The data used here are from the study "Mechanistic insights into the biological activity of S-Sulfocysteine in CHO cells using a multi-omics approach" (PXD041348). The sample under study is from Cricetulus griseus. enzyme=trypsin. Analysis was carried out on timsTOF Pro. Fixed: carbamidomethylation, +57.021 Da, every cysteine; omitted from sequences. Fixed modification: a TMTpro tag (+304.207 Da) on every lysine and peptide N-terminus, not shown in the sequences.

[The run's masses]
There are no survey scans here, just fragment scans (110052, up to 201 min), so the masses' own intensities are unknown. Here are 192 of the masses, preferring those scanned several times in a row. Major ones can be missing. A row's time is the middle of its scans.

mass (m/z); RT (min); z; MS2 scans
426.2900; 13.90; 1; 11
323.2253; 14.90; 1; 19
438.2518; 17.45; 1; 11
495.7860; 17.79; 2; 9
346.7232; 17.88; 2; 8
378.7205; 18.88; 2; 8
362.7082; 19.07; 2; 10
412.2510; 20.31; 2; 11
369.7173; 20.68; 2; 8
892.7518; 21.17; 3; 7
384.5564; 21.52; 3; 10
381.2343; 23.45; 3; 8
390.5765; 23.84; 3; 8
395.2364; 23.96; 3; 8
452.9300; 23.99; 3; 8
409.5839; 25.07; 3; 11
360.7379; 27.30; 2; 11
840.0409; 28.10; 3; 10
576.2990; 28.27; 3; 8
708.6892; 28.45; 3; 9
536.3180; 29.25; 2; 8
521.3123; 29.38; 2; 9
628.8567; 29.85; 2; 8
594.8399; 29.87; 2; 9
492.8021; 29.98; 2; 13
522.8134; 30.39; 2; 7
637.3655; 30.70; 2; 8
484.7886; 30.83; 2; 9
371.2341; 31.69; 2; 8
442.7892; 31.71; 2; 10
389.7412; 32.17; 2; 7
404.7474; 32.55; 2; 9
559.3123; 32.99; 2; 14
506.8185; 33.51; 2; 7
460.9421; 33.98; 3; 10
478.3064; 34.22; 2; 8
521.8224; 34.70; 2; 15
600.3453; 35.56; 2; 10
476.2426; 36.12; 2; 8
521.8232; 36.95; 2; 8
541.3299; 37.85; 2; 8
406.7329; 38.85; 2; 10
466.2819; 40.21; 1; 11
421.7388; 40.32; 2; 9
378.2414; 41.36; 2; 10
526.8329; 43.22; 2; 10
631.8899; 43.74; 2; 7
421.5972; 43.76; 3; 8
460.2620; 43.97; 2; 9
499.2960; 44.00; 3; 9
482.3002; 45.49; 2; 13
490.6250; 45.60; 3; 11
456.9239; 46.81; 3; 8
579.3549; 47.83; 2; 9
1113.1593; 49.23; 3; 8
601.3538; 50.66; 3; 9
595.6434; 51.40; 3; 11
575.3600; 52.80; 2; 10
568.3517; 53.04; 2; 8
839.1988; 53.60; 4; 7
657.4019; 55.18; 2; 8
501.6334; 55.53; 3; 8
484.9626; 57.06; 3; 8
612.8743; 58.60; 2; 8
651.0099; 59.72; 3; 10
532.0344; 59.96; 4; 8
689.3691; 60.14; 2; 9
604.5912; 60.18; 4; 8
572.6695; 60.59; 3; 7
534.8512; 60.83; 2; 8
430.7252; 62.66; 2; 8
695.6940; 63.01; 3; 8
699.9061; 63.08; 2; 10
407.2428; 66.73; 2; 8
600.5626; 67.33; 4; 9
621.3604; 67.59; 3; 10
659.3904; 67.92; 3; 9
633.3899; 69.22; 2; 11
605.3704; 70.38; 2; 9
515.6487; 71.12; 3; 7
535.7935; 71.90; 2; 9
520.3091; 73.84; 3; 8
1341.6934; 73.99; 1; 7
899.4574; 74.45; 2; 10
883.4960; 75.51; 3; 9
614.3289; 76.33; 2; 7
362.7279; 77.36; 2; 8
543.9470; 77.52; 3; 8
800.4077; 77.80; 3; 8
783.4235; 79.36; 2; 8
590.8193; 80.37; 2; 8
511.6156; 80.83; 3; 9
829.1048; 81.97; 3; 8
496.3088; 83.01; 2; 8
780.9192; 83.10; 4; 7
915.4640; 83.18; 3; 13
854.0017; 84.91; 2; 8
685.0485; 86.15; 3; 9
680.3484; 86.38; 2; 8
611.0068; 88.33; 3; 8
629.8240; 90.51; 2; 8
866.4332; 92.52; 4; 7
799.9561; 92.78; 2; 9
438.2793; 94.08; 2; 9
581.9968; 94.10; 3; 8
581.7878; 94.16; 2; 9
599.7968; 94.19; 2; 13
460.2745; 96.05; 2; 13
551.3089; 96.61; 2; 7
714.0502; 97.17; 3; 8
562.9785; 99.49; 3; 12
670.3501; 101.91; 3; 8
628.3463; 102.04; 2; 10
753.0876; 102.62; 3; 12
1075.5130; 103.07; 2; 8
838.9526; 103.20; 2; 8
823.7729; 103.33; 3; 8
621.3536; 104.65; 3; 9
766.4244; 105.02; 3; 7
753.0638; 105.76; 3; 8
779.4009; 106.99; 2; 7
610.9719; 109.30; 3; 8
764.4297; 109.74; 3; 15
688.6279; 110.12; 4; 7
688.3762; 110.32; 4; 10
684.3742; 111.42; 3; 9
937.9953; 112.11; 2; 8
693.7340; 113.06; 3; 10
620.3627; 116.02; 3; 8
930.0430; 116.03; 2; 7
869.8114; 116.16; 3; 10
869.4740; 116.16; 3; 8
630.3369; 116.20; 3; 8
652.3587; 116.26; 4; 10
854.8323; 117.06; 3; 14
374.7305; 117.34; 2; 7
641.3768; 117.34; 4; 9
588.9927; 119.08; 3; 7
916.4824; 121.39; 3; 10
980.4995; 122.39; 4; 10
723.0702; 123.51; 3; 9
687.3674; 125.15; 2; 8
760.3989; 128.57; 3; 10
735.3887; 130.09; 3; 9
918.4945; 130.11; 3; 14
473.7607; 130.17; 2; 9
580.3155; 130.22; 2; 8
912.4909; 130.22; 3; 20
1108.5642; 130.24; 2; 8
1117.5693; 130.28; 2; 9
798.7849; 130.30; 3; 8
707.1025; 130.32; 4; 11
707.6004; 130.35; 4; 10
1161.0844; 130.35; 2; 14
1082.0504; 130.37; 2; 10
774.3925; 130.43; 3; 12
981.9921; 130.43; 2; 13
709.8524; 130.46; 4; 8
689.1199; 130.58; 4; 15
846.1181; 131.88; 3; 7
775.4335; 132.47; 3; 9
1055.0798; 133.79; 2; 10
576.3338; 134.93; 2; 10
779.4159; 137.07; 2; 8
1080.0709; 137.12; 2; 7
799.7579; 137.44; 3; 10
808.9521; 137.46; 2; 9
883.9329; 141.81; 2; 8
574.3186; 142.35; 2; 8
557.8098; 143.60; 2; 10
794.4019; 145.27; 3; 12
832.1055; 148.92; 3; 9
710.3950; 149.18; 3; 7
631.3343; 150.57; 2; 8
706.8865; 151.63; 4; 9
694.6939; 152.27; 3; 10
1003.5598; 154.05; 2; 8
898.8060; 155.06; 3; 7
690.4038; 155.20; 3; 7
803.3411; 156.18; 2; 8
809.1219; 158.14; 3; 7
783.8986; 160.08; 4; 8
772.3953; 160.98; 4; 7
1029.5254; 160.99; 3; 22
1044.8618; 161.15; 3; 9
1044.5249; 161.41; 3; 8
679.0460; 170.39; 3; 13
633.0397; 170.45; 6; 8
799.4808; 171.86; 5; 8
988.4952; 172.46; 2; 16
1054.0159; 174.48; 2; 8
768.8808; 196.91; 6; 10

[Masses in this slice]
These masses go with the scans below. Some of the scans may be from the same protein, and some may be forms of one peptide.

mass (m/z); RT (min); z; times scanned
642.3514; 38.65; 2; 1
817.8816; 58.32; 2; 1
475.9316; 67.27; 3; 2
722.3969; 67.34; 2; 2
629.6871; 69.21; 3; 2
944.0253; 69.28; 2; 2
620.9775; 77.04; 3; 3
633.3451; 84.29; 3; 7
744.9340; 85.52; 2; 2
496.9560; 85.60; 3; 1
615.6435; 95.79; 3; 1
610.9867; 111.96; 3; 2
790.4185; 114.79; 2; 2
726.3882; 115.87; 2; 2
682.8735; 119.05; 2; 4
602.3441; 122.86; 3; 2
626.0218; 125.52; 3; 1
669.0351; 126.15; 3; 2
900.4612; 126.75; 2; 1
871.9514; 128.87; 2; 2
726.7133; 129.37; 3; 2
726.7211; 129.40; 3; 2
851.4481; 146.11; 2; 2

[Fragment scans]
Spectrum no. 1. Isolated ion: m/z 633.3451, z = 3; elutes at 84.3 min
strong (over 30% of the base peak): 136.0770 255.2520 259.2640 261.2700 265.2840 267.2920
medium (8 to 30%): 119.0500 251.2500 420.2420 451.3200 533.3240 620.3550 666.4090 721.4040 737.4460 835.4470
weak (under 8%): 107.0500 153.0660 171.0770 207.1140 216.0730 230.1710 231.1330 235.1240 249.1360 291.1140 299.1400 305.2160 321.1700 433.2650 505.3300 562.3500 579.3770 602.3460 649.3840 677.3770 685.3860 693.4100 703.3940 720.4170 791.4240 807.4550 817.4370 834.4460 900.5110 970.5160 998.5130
Interpreted peaks: 451.3200 [y1], 579.3770 [y2], 666.4090 [y3], 737.4460 [y4], 900.5110 [y5], 420.2420 [b1], 533.3240 [b2], 620.3550 [b3], 721.4040 [b4], 835.4470 [b5], 998.5130 [b6], 562.3500 [y2-17], 649.3840 [y3-17], 720.4170 [y4-17], 602.3460 [b3-18], 703.3940 [b4-18], 817.4370 [b5-18], 505.3300 [a2], 693.4100 [a4], 807.4550 [a5], 970.5160 [a6], 136.0770 [immonium Y], 305.2160 [intact tag]
Match: DISTNYYASQK
Est. probability: 99%

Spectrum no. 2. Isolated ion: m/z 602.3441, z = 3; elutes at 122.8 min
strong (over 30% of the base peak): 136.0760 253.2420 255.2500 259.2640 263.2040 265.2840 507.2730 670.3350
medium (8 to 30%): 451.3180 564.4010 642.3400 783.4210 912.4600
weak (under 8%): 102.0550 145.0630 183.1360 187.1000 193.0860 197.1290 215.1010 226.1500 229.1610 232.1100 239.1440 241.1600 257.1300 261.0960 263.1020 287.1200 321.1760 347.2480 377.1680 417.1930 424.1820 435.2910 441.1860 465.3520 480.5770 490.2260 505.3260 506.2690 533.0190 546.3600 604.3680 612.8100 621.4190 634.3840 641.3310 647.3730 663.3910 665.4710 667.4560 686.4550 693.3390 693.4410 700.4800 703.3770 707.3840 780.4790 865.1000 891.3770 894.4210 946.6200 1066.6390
Interpreted peaks: 451.3180 [y1], 564.4010 [y2], 780.4790 [y4], 707.3840 [y9(2+)], 507.2730 [b2], 670.3350 [b3], 783.4210 [b4], 912.4600 [b5], 642.3400 [a3], 102.0550 [immonium E], 136.0760 [immonium Y]
Match: SDYLELDTIK
Est. probability: 99%

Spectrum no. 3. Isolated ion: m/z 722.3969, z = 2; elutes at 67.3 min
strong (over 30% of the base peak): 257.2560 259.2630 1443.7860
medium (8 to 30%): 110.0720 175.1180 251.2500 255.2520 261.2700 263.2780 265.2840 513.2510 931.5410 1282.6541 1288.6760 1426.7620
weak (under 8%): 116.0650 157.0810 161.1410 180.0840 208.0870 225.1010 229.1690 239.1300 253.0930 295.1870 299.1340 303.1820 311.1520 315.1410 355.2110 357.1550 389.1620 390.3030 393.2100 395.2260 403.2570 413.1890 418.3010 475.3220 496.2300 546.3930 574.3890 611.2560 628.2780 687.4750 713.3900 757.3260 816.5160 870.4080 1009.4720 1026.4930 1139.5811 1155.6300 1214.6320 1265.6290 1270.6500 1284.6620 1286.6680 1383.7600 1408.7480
Interpreted peaks: 175.1180 [y1], 513.2510 [y4], 628.2780 [y5], 757.3260 [y6], 870.4080 [y7], 1026.4930 [y9], 418.3010 [b1], 475.3220 [b2], 574.3890 [b3], 687.4750 [b4], 816.5160 [b5], 931.5410 [b6], 1155.6300 [b8], 496.2300 [y4-17], 611.2560 [y5-17], 1009.4720 [y9-17], 390.3030 [a1], 546.3930 [a3], 713.3900 [p-18(2+)], 1443.7860 [p], 110.0720 [immonium H]
Match: LGVIEDHSNR
Est. probability: 99%

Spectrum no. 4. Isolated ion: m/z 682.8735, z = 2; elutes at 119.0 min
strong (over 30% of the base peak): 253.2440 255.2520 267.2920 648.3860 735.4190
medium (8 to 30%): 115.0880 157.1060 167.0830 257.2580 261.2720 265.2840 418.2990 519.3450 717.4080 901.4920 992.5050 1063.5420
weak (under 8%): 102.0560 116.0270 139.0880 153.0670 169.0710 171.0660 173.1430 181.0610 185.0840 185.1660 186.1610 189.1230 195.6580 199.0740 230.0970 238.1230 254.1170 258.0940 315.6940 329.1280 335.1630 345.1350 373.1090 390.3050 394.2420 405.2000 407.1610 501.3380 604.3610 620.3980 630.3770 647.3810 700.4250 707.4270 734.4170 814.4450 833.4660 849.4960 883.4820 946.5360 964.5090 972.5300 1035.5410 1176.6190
Interpreted peaks: 189.1230 [y2], 418.2990 [b1], 519.3450 [b2], 648.3860 [b3], 735.4190 [b4], 992.5050 [b6], 1063.5420 [b7], 1176.6190 [b8], 501.3380 [b2-18], 630.3770 [b3-18], 717.4080 [b4-18], 390.3050 [a1], 620.3980 [a3], 707.4270 [a4], 964.5090 [a6], 1035.5410 [a7], 329.1280 [internal PCA], 102.0560 [immonium E]
Match: LTESPCALVA
Est. probability: 99%

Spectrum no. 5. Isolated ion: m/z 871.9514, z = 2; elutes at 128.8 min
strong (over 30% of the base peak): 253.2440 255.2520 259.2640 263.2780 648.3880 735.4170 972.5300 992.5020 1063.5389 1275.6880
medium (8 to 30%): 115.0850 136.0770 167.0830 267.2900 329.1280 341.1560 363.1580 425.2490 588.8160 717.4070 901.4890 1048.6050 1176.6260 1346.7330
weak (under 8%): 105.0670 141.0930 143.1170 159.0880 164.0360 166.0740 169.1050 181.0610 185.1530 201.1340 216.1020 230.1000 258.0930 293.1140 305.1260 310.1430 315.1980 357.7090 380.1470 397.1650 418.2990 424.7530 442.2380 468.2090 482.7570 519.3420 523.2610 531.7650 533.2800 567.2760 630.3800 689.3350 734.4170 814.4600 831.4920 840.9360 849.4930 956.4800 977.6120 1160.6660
Compared with scan 4, this peptide measures about 378.16 Da heavier. Recurring here: scan 4's b1, b2, b3, b4, b6, b7 and b8. Moved by the same mass: scan 4's y2 to 567.2760 (y5 here).
Interpreted peaks: 310.1430 [y2], 397.1650 [y3], 468.2090 [y4], 567.2760 [y5], 418.2990 [b1], 519.3420 [b2], 648.3880 [b3], 735.4170 [b4], 992.5020 [b6], 1063.5389 [b7], 1176.6260 [b8], 1275.6880 [b9], 1346.7330 [b10], 293.1140 [y2-17], 380.1470 [y3-17], 630.3800 [b3-18], 717.4070 [b4-18], 814.4600 [b5-18], 329.1280 [internal PCA], 136.0770 [immonium Y]
Match: LTESPCALVASQY
Est. probability: 99%

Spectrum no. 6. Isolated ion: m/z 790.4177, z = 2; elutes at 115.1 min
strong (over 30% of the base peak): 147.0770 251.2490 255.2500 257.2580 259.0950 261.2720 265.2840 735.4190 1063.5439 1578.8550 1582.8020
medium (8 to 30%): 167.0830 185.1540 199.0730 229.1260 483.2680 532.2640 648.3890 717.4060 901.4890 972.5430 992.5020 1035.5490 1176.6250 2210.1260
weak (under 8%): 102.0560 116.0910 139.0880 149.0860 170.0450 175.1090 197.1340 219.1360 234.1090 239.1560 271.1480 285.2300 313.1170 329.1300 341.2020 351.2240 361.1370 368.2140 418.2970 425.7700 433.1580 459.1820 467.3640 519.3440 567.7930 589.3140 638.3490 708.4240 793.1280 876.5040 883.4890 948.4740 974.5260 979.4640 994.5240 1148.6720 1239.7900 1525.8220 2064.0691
Compared with scan 5, the neutral mass is about 163.07 Da lighter. Recurring here: that scan's b1, b2, b3, b4, b6, b7 and b8. Moved by the same mass: scan 5's y2 to 147.0770 (y1 here).
Interpreted peaks: 147.0770 [y1], 234.1090 [y2], 418.2970 [b1], 519.3440 [b2], 648.3890 [b3], 735.4190 [b4], 992.5020 [b6], 1063.5439 [b7], 1176.6250 [b8], 717.4060 [b4-18], 1035.5490 [a7], 329.1300 [internal PCA], 102.0560 [immonium E]
Match: LTESPCALVASQ
Est. probability: 99%

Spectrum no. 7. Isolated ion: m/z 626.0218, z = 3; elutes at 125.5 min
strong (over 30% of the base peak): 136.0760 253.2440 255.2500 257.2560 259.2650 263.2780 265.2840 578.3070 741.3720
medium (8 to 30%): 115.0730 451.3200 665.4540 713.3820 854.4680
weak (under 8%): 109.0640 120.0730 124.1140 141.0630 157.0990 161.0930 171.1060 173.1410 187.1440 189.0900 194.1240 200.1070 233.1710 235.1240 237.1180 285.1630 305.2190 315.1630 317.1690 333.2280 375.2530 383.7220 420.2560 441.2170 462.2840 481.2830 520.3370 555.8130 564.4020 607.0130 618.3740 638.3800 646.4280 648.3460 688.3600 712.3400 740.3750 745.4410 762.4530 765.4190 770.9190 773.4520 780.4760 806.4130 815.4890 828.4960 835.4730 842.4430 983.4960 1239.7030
Compared with scan 2, the neutral mass is about 71.03 Da heavier. Shared peaks include scan 2's y1, y2 and y4. Shifted by that mass: that scan's b2 to 578.3070 (b3 here), b3 to 741.3720 (b4 here), b5 to 983.4960 (b6 here).
Interpreted peaks: 451.3200 [y1], 564.4020 [y2], 665.4540 [y3], 333.2280 [y3(2+)], 780.4760 [y4], 578.3070 [b3], 741.3720 [b4], 983.4960 [b6], 136.0760 [immonium Y]
Match: ASDYLELDTIK
Est. probability: 99%

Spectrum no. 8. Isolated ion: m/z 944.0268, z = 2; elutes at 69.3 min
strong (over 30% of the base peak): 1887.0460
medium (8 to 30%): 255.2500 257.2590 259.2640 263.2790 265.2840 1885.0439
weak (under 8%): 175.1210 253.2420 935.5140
Interpreted peaks: 175.1210 [y1], 935.5140 [p-17(2+)], 1887.0460 [p]
Match: KEAESSPFVER
Est. probability: 60%
Lower-ranked matches: none of these 40%

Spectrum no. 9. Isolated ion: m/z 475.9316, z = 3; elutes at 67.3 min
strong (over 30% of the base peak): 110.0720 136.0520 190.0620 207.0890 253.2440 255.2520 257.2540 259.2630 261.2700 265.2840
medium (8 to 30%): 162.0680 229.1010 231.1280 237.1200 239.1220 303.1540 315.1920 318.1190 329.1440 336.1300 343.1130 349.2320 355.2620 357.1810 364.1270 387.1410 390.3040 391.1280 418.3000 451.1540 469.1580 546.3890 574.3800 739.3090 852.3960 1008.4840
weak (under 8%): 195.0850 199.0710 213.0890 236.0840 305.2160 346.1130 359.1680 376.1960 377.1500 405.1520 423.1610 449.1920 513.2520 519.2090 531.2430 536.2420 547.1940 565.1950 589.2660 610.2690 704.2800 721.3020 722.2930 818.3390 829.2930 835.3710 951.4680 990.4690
Against scan 3, this peptide measures about 18.01 Da lighter. Shared peaks include that scan's b1, b3 and y4. Shifted by that mass: scan 3's y5 to 610.2690, y6 to 739.3090, y7 to 852.3960, y9 to 1008.4840.
Interpreted peaks: 376.1960 [y3], 513.2520 [y4], 610.2690 [y5], 739.3090 [y6], 852.3960 [y7], 951.4680 [y8], 1008.4840 [y9], 418.3000 [b1], 574.3800 [b3], 359.1680 [y3-17], 721.3020 [y6-18], 722.2930 [y6-17], 835.3710 [y7-17], 990.4690 [y9-18], 390.3040 [a1], 546.3890 [a3], 346.1130 [internal ED[Dehydrated]H-18], 364.1270 [internal ED[Dehydrated]H], 451.1540 [internal ED[Dehydrated]HS], 110.0720 [immonium H], 305.2160 [intact tag]
Match: LGVIED[Dehydrated]HSNR
Est. probability: 65%
Lower-ranked matches: LGVIE[Dehydrated]DHSNR 10%; none of these 25%
The fragments leave the site open.

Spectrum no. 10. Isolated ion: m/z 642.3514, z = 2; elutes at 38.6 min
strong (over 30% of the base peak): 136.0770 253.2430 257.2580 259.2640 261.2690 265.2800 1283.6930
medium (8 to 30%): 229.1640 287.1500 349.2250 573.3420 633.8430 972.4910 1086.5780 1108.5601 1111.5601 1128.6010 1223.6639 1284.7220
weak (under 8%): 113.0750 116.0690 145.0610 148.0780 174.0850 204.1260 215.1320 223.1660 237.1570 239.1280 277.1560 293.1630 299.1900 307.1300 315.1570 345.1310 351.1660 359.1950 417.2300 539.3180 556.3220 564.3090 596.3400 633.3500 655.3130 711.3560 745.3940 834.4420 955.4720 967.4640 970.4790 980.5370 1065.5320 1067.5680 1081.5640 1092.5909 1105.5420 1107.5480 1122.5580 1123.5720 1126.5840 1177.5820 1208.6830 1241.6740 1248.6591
Interpreted peaks: 573.3420 [y4], 745.3940 [y6], 539.3180 [b2], 596.3400 [b3], 711.3560 [b4], 980.5370 [b6], 556.3220 [y4-17], 633.3500 [p-18(2+)], 633.8430 [p-17(2+)], 1283.6930 [p], 136.0770 [immonium Y]
Match: AYGDRIER
Est. probability: 90%

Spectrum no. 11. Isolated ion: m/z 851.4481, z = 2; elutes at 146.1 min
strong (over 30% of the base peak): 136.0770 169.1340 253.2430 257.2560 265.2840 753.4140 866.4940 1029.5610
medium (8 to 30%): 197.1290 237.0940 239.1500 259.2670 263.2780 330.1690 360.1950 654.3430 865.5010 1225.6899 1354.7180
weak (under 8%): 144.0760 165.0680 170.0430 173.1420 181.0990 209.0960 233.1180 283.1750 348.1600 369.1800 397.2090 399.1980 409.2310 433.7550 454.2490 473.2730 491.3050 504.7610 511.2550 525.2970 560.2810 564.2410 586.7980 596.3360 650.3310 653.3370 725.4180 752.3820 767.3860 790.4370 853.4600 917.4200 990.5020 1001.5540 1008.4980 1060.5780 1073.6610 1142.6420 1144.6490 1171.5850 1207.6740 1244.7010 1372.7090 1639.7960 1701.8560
Interpreted peaks: 330.1690 [y3], 525.2970 [b2], 654.3430 [b3], 753.4140 [b4], 866.4940 [b5], 1029.5610 [b6], 1142.6420 [b7], 1372.7090 [b9], 1225.6899 [b8-18], 1354.7180 [b9-18], 725.4180 [a4], 169.1340 [internal PV-28], 197.1290 [internal PV], 136.0770 [immonium Y]
Match: GYEVIYLTEPVD
Est. probability: 99%

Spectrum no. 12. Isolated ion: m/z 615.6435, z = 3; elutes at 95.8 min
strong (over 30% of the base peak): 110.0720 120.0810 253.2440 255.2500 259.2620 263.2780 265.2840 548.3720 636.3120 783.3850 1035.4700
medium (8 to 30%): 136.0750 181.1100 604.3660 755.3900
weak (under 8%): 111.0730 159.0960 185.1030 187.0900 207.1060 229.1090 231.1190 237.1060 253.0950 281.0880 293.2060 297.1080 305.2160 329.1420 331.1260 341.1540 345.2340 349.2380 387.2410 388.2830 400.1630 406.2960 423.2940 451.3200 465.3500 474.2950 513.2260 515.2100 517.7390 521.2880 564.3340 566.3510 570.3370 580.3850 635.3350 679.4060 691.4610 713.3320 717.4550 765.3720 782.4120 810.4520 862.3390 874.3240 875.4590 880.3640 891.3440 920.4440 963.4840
Interpreted peaks: 451.3200 [y1], 548.3720 [y2], 679.4060 [y3], 810.4520 [y4], 521.2880 [b2], 636.3120 [b3], 783.3850 [b4], 920.4440 [b5], 1035.4700 [b6], 765.3720 [b4-18], 755.3900 [a4], 400.1630 [internal DFH], 110.0720 [immonium H], 120.0810 [immonium F], 305.2160 [intact tag]
Match: TDDFHDMMPK
Est. probability: 99%

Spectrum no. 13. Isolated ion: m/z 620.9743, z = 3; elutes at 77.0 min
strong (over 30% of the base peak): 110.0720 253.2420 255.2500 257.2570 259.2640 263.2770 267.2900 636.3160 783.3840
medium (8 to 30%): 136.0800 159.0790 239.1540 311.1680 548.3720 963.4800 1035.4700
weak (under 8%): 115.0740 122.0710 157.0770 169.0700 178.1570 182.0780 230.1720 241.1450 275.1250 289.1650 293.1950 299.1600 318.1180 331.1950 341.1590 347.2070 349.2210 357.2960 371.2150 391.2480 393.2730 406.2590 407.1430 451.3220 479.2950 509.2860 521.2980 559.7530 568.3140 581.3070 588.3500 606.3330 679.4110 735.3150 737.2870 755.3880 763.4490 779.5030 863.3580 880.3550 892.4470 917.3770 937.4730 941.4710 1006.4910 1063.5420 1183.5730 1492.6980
Relative to scan 12, the neutral mass is about 15.99 Da heavier. Shared peaks include that scan's b2, b3, b4, b6, y1, y2 and y3.
Interpreted peaks: 451.3220 [y1], 548.3720 [y2], 679.4110 [y3], 941.4710 [y5], 406.2590 [b1], 521.2980 [b2], 636.3160 [b3], 783.3840 [b4], 1035.4700 [b6], 755.3880 [a4], 110.0720 [immonium H]
Match: TDDFHDM[Oxidation]MPK
Est. probability: 95%
Lower-ranked matches: TDDFHDMM[Oxidation]PK 5%
The fragments leave the site open.

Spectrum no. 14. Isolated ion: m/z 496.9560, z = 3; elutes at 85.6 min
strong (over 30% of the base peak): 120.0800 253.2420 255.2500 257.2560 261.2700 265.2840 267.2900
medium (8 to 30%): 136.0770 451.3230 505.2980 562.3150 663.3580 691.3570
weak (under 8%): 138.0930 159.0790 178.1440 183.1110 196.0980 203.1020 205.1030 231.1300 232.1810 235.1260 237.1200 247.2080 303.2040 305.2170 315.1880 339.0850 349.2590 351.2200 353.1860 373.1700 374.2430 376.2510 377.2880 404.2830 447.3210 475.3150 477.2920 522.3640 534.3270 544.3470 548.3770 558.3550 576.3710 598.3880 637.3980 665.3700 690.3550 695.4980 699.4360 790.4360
Interpreted peaks: 451.3230 [y1], 598.3880 [y2], 699.4360 [y3], 376.2510 [b1], 505.2980 [b2], 562.3150 [b3], 691.3570 [b4], 120.0800 [immonium F], 305.2170 [intact tag]
Match: AEGEVTFK
Est. probability: 95%

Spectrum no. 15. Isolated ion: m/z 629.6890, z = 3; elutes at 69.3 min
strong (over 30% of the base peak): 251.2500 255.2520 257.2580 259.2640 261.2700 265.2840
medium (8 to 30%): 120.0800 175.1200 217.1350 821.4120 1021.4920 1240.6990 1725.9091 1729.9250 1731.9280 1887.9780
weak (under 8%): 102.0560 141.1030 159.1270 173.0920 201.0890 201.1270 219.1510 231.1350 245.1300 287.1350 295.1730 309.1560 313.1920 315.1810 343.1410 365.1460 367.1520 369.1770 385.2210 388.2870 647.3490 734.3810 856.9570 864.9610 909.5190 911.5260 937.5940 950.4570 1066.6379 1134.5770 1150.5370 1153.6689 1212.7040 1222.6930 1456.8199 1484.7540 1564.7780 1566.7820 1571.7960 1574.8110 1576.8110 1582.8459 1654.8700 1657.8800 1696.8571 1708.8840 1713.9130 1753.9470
Interpreted peaks: 175.1200 [y1], 647.3490 [y5], 734.3810 [y6], 821.4120 [y7], 950.4570 [y8], 1021.4920 [y9], 1150.5370 [y10], 937.5940 [b3], 1066.6379 [b4], 1153.6689 [b5], 1240.6990 [b6], 287.1350 [y2-17], 385.2210 [y3-18], 1222.6930 [b6-18], 1212.7040 [a6], 102.0560 [immonium E], 120.0800 [immonium F]
Match: KEAESSPFVER
Est. probability: 90%

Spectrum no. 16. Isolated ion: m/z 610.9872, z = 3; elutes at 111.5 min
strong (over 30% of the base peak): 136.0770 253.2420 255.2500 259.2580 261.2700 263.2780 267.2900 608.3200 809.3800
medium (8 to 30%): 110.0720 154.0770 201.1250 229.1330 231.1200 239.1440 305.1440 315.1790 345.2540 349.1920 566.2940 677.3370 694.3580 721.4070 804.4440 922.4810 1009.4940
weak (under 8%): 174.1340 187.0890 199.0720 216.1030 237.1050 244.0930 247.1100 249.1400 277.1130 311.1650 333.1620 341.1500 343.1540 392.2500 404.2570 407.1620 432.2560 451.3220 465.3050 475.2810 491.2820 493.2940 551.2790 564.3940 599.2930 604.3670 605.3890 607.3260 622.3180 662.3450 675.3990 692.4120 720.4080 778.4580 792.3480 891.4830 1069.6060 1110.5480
Interpreted peaks: 566.2940 [y4], 694.3580 [y5], 809.3800 [y6], 922.4810 [y7], 1009.4940 [y8], 1110.5480 [y9], 392.2500 [b1], 493.2940 [b2], 608.3200 [b3], 721.4070 [b4], 677.3370 [y5-17], 792.3480 [y6-17], 475.2810 [b2-18], 804.4440 [b5-18], 891.4830 [b6-18], 465.3050 [a2], 136.0770 [immonium Y]
Match: STDITSLDQYVER
Est. probability: 99%

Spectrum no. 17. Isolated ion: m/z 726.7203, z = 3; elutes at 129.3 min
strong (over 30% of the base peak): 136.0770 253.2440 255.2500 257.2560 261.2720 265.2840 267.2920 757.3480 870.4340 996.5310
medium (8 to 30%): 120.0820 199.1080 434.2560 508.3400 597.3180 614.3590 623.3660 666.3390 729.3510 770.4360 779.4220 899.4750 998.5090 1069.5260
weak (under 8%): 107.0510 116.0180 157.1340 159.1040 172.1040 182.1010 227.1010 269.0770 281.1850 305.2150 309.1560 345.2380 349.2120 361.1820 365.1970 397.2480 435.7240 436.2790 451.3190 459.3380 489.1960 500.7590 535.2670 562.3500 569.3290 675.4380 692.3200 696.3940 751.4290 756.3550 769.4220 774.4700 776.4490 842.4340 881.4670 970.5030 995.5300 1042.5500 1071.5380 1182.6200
Interpreted peaks: 451.3190 [y1], 508.3400 [y2], 623.3660 [y3], 770.4360 [y4], 899.4750 [y5], 996.5310 [y6], 434.2560 [b1], 597.3180 [b2], 757.3480 [b3], 870.4340 [b4], 1069.5260 [b6], 1182.6200 [b7], 881.4670 [y5-18], 569.3290 [a2], 729.3510 [a3], 842.4340 [a4], 489.1960 [internal PEFD], 120.0820 [immonium F], 136.0770 [immonium Y], 305.2150 [intact tag]
Match: EYCIQALPEFDGK
Est. probability: 99%

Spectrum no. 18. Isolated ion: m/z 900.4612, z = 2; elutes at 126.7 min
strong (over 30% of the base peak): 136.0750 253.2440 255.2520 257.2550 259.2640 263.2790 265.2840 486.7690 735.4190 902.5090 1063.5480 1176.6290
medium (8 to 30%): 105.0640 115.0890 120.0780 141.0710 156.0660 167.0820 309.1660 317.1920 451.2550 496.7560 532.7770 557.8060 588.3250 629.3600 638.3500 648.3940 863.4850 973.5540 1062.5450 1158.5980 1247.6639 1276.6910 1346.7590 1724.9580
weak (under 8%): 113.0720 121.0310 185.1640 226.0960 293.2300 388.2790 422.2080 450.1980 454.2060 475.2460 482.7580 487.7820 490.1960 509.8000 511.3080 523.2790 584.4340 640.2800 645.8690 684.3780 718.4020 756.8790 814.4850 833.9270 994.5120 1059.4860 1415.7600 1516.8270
Compared with scan 5, the neutral mass is about 57.02 Da heavier. Recurring here: scan 5's b3, b4, b7 and b8.
Interpreted peaks: 648.3940 [b3], 735.4190 [b4], 1063.5480 [b7], 1176.6290 [b8], 1158.5980 [b8-18], 1415.7600 [b11-18], 450.1980 [internal ASQY], 136.0750 [immonium Y]
Match: LTESPCALVASQYG
Est. probability: 60%
Lower-ranked matches: none of these 40%

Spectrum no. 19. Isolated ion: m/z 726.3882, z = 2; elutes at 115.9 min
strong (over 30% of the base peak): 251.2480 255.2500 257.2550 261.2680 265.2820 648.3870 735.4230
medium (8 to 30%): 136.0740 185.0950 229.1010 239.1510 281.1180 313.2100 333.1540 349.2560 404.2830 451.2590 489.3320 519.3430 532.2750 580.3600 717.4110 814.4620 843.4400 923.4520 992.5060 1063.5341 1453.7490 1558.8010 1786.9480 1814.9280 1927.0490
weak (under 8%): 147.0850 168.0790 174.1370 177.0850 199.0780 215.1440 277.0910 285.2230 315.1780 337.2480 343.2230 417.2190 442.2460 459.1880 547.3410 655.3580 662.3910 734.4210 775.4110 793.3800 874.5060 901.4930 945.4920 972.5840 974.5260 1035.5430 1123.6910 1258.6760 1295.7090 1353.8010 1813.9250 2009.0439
Relative to scan 4, this peptide measures about 87.03 Da heavier. Recurring here: that scan's b2, b3, b4, b6 and b7.
Interpreted peaks: 177.0850 [y2], 519.3430 [b2], 648.3870 [b3], 735.4230 [b4], 992.5060 [b6], 1063.5341 [b7], 717.4110 [b4-18], 814.4620 [b5-18], 1035.5430 [a7]
Match: LTESPCALVAS
Est. probability: 99%

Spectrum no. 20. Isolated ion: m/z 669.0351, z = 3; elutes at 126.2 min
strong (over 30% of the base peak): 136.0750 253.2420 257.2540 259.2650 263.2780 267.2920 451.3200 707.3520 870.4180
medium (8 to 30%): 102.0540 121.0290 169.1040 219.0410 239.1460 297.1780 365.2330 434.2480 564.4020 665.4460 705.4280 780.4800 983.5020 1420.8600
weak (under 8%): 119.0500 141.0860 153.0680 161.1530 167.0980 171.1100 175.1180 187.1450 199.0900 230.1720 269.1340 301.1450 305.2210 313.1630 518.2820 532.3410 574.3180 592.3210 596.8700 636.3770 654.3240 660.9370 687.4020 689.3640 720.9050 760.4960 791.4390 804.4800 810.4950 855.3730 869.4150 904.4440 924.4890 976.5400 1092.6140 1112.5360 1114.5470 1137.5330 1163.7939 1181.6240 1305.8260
Relative to scan 7, this peptide measures about 129.04 Da heavier. Recurring here: scan 7's y1, y2, y3 and y4. Moved by the same mass: that scan's b3 to 707.3520 (b4 here), b4 to 870.4180 (b5 here), b6 to 1112.5360 (b7 here).
Interpreted peaks: 451.3200 [y1], 564.4020 [y2], 665.4460 [y3], 780.4800 [y4], 592.3210 [b3], 707.3520 [b4], 870.4180 [b5], 983.5020 [b6], 1112.5360 [b7], 574.3180 [b3-18], 102.0540 [immonium E], 136.0750 [immonium Y]
Match: EASDYLELDTIK
Est. probability: 99%

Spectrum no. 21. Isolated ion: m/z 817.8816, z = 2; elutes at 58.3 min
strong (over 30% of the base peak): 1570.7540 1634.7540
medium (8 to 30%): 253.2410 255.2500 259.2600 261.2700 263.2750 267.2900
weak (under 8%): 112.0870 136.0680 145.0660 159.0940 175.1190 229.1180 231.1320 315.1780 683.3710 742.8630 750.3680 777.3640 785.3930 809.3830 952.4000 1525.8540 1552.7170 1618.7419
Interpreted peaks: 175.1190 [y1], 952.4000 [y8], 683.3710 [b3], 809.3830 [p-17(2+)], 1634.7540 [p], 112.0870 [immonium R-17], 159.0940 [immonium W]
Match: SQYGWSGNM[Oxidation]ER
Est. probability: 50%
Lower-ranked matches: none of these 50%

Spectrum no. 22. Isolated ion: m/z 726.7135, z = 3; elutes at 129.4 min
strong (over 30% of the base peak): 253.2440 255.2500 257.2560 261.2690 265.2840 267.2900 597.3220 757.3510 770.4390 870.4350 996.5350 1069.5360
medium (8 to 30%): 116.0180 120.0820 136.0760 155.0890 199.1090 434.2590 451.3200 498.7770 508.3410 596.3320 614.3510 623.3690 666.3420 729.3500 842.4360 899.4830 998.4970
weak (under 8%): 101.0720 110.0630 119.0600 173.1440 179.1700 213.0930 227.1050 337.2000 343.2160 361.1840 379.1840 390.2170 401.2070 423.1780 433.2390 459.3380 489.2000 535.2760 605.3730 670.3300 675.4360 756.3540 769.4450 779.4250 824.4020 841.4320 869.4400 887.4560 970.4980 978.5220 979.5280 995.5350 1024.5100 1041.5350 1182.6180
The same precursor as scan 17 and at about the same time. Recurring here: scan 17's b6, b7, y1, y2, y3, y4, y5 and y6.
Interpreted peaks: 451.3200 [y1], 508.3410 [y2], 623.3690 [y3], 770.4390 [y4], 899.4830 [y5], 996.5350 [y6], 498.7770 [y6(2+)], 434.2590 [b1], 597.3220 [b2], 757.3510 [b3], 870.4350 [b4], 998.4970 [b5], 1069.5360 [b6], 1182.6180 [b7], 978.5220 [y6-18], 729.3500 [a3], 970.4980 [a5], 1041.5350 [a6], 199.1090 [internal PE-28], 227.1050 [internal PE], 489.2000 [internal PEFD], 101.0720 [immonium Q], 120.0820 [immonium F], 136.0760 [immonium Y]
Match: EYCIQALPEFDGK
Est. probability: 99%

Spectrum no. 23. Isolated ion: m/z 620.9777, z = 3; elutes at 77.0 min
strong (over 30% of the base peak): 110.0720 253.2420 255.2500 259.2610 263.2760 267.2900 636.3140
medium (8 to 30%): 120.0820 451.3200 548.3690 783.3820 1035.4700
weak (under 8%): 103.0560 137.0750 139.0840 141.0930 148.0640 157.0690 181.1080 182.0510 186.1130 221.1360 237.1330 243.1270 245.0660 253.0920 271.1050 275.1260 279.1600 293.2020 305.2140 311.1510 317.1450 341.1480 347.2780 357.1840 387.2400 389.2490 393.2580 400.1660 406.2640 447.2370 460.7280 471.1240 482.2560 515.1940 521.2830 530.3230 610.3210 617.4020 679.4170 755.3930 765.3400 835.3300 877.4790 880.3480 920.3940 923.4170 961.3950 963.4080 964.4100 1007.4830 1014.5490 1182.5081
The same precursor as scan 13 and at about the same time. Shared peaks include that scan's b1, b3, b4, b6, y1, y2 and y3.
Interpreted peaks: 451.3200 [y1], 548.3690 [y2], 679.4170 [y3], 406.2640 [b1], 521.2830 [b2], 636.3140 [b3], 783.3820 [b4], 460.7280 [b5(2+)], 1035.4700 [b6], 1182.5081 [b7], 877.4790 [y5-64], 755.3930 [a4], 110.0720 [immonium H], 120.0820 [immonium F], 305.2140 [intact tag]
Match: TDDFHDM[Oxidation]MPK
Est. probability: 99%

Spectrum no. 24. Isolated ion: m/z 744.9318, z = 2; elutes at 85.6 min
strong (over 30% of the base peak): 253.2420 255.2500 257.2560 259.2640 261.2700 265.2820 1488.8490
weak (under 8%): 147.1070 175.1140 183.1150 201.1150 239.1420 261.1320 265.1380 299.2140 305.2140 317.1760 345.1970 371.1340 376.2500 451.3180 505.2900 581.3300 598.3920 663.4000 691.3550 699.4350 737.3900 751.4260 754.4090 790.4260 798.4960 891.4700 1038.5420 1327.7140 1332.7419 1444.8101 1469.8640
Same neutral mass as scan 14, at another charge and at about the same time. The peaks in common include scan 14's b1, b2, b4, y1, y2 and y3.
Interpreted peaks: 451.3180 [y1], 598.3920 [y2], 699.4350 [y3], 798.4960 [y4], 376.2500 [b1], 505.2900 [b2], 691.3550 [b4], 790.4260 [b5], 891.4700 [b6], 1038.5420 [b7], 1488.8490 [p], 305.2140 [intact tag]
Match: AEGEVTFK
Est. probability: 90%

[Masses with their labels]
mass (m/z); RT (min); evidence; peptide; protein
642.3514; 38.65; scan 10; AYGDRIER; Hsp90b1
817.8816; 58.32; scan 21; SQYGWSGNM[Oxidation]ER (uncertain); Hsp90b1, if the peptide is right
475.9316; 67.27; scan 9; LGVIED[Dehydrated]HSNR (uncertain); Hsp90b1, if the peptide is right
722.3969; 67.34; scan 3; LGVIEDHSNR; Hsp90b1
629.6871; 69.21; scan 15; KEAESSPFVER; Hsp90b1
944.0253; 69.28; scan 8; KEAESSPFVER (uncertain); Hsp90b1, if the peptide is right
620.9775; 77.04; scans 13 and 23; TDDFHDM[Oxidation]MPK; Hsp90b1
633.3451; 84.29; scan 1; DISTNYYASQK; Hsp90b1
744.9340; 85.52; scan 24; AEGEVTFK; Hsp90b1
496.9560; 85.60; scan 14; AEGEVTFK; Hsp90b1
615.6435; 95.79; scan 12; TDDFHDMMPK; Hsp90b1
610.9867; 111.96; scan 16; STDITSLDQYVER; Hsp90b1
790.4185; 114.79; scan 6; LTESPCALVASQ; Hsp90b1
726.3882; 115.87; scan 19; LTESPCALVAS; Hsp90b1
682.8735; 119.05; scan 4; LTESPCALVA; Hsp90b1
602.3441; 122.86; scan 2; SDYLELDTIK; Hsp90b1
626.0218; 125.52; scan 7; ASDYLELDTIK; Hsp90b1
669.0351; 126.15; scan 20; EASDYLELDTIK; Hsp90b1
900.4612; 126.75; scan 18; LTESPCALVASQYG (uncertain); Hsp90b1, if the peptide is right
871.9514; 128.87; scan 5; LTESPCALVASQY; Hsp90b1
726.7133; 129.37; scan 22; EYCIQALPEFDGK; Hsp90b1
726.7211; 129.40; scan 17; EYCIQALPEFDGK; Hsp90b1
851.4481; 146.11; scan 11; GYEVIYLTEPVD; Hsp90b1

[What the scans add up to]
- Scans 1, 2, 3, 4, 5, 6, 7, 10, 11, 12, 13, 14, 15, 16, 17, 19, 20, 22, 23 and 24: 16 peptides of Endoplasmin (Hsp90b1, G3HQM6). These scans cover residues 254-265, 377-384, 419-428, 494-503, 518-530, 547-557, 562-586, 640-652, 672-682 and 734-741 of its 803 residues. Scans 8, 9, 18 and 21 may belong here too.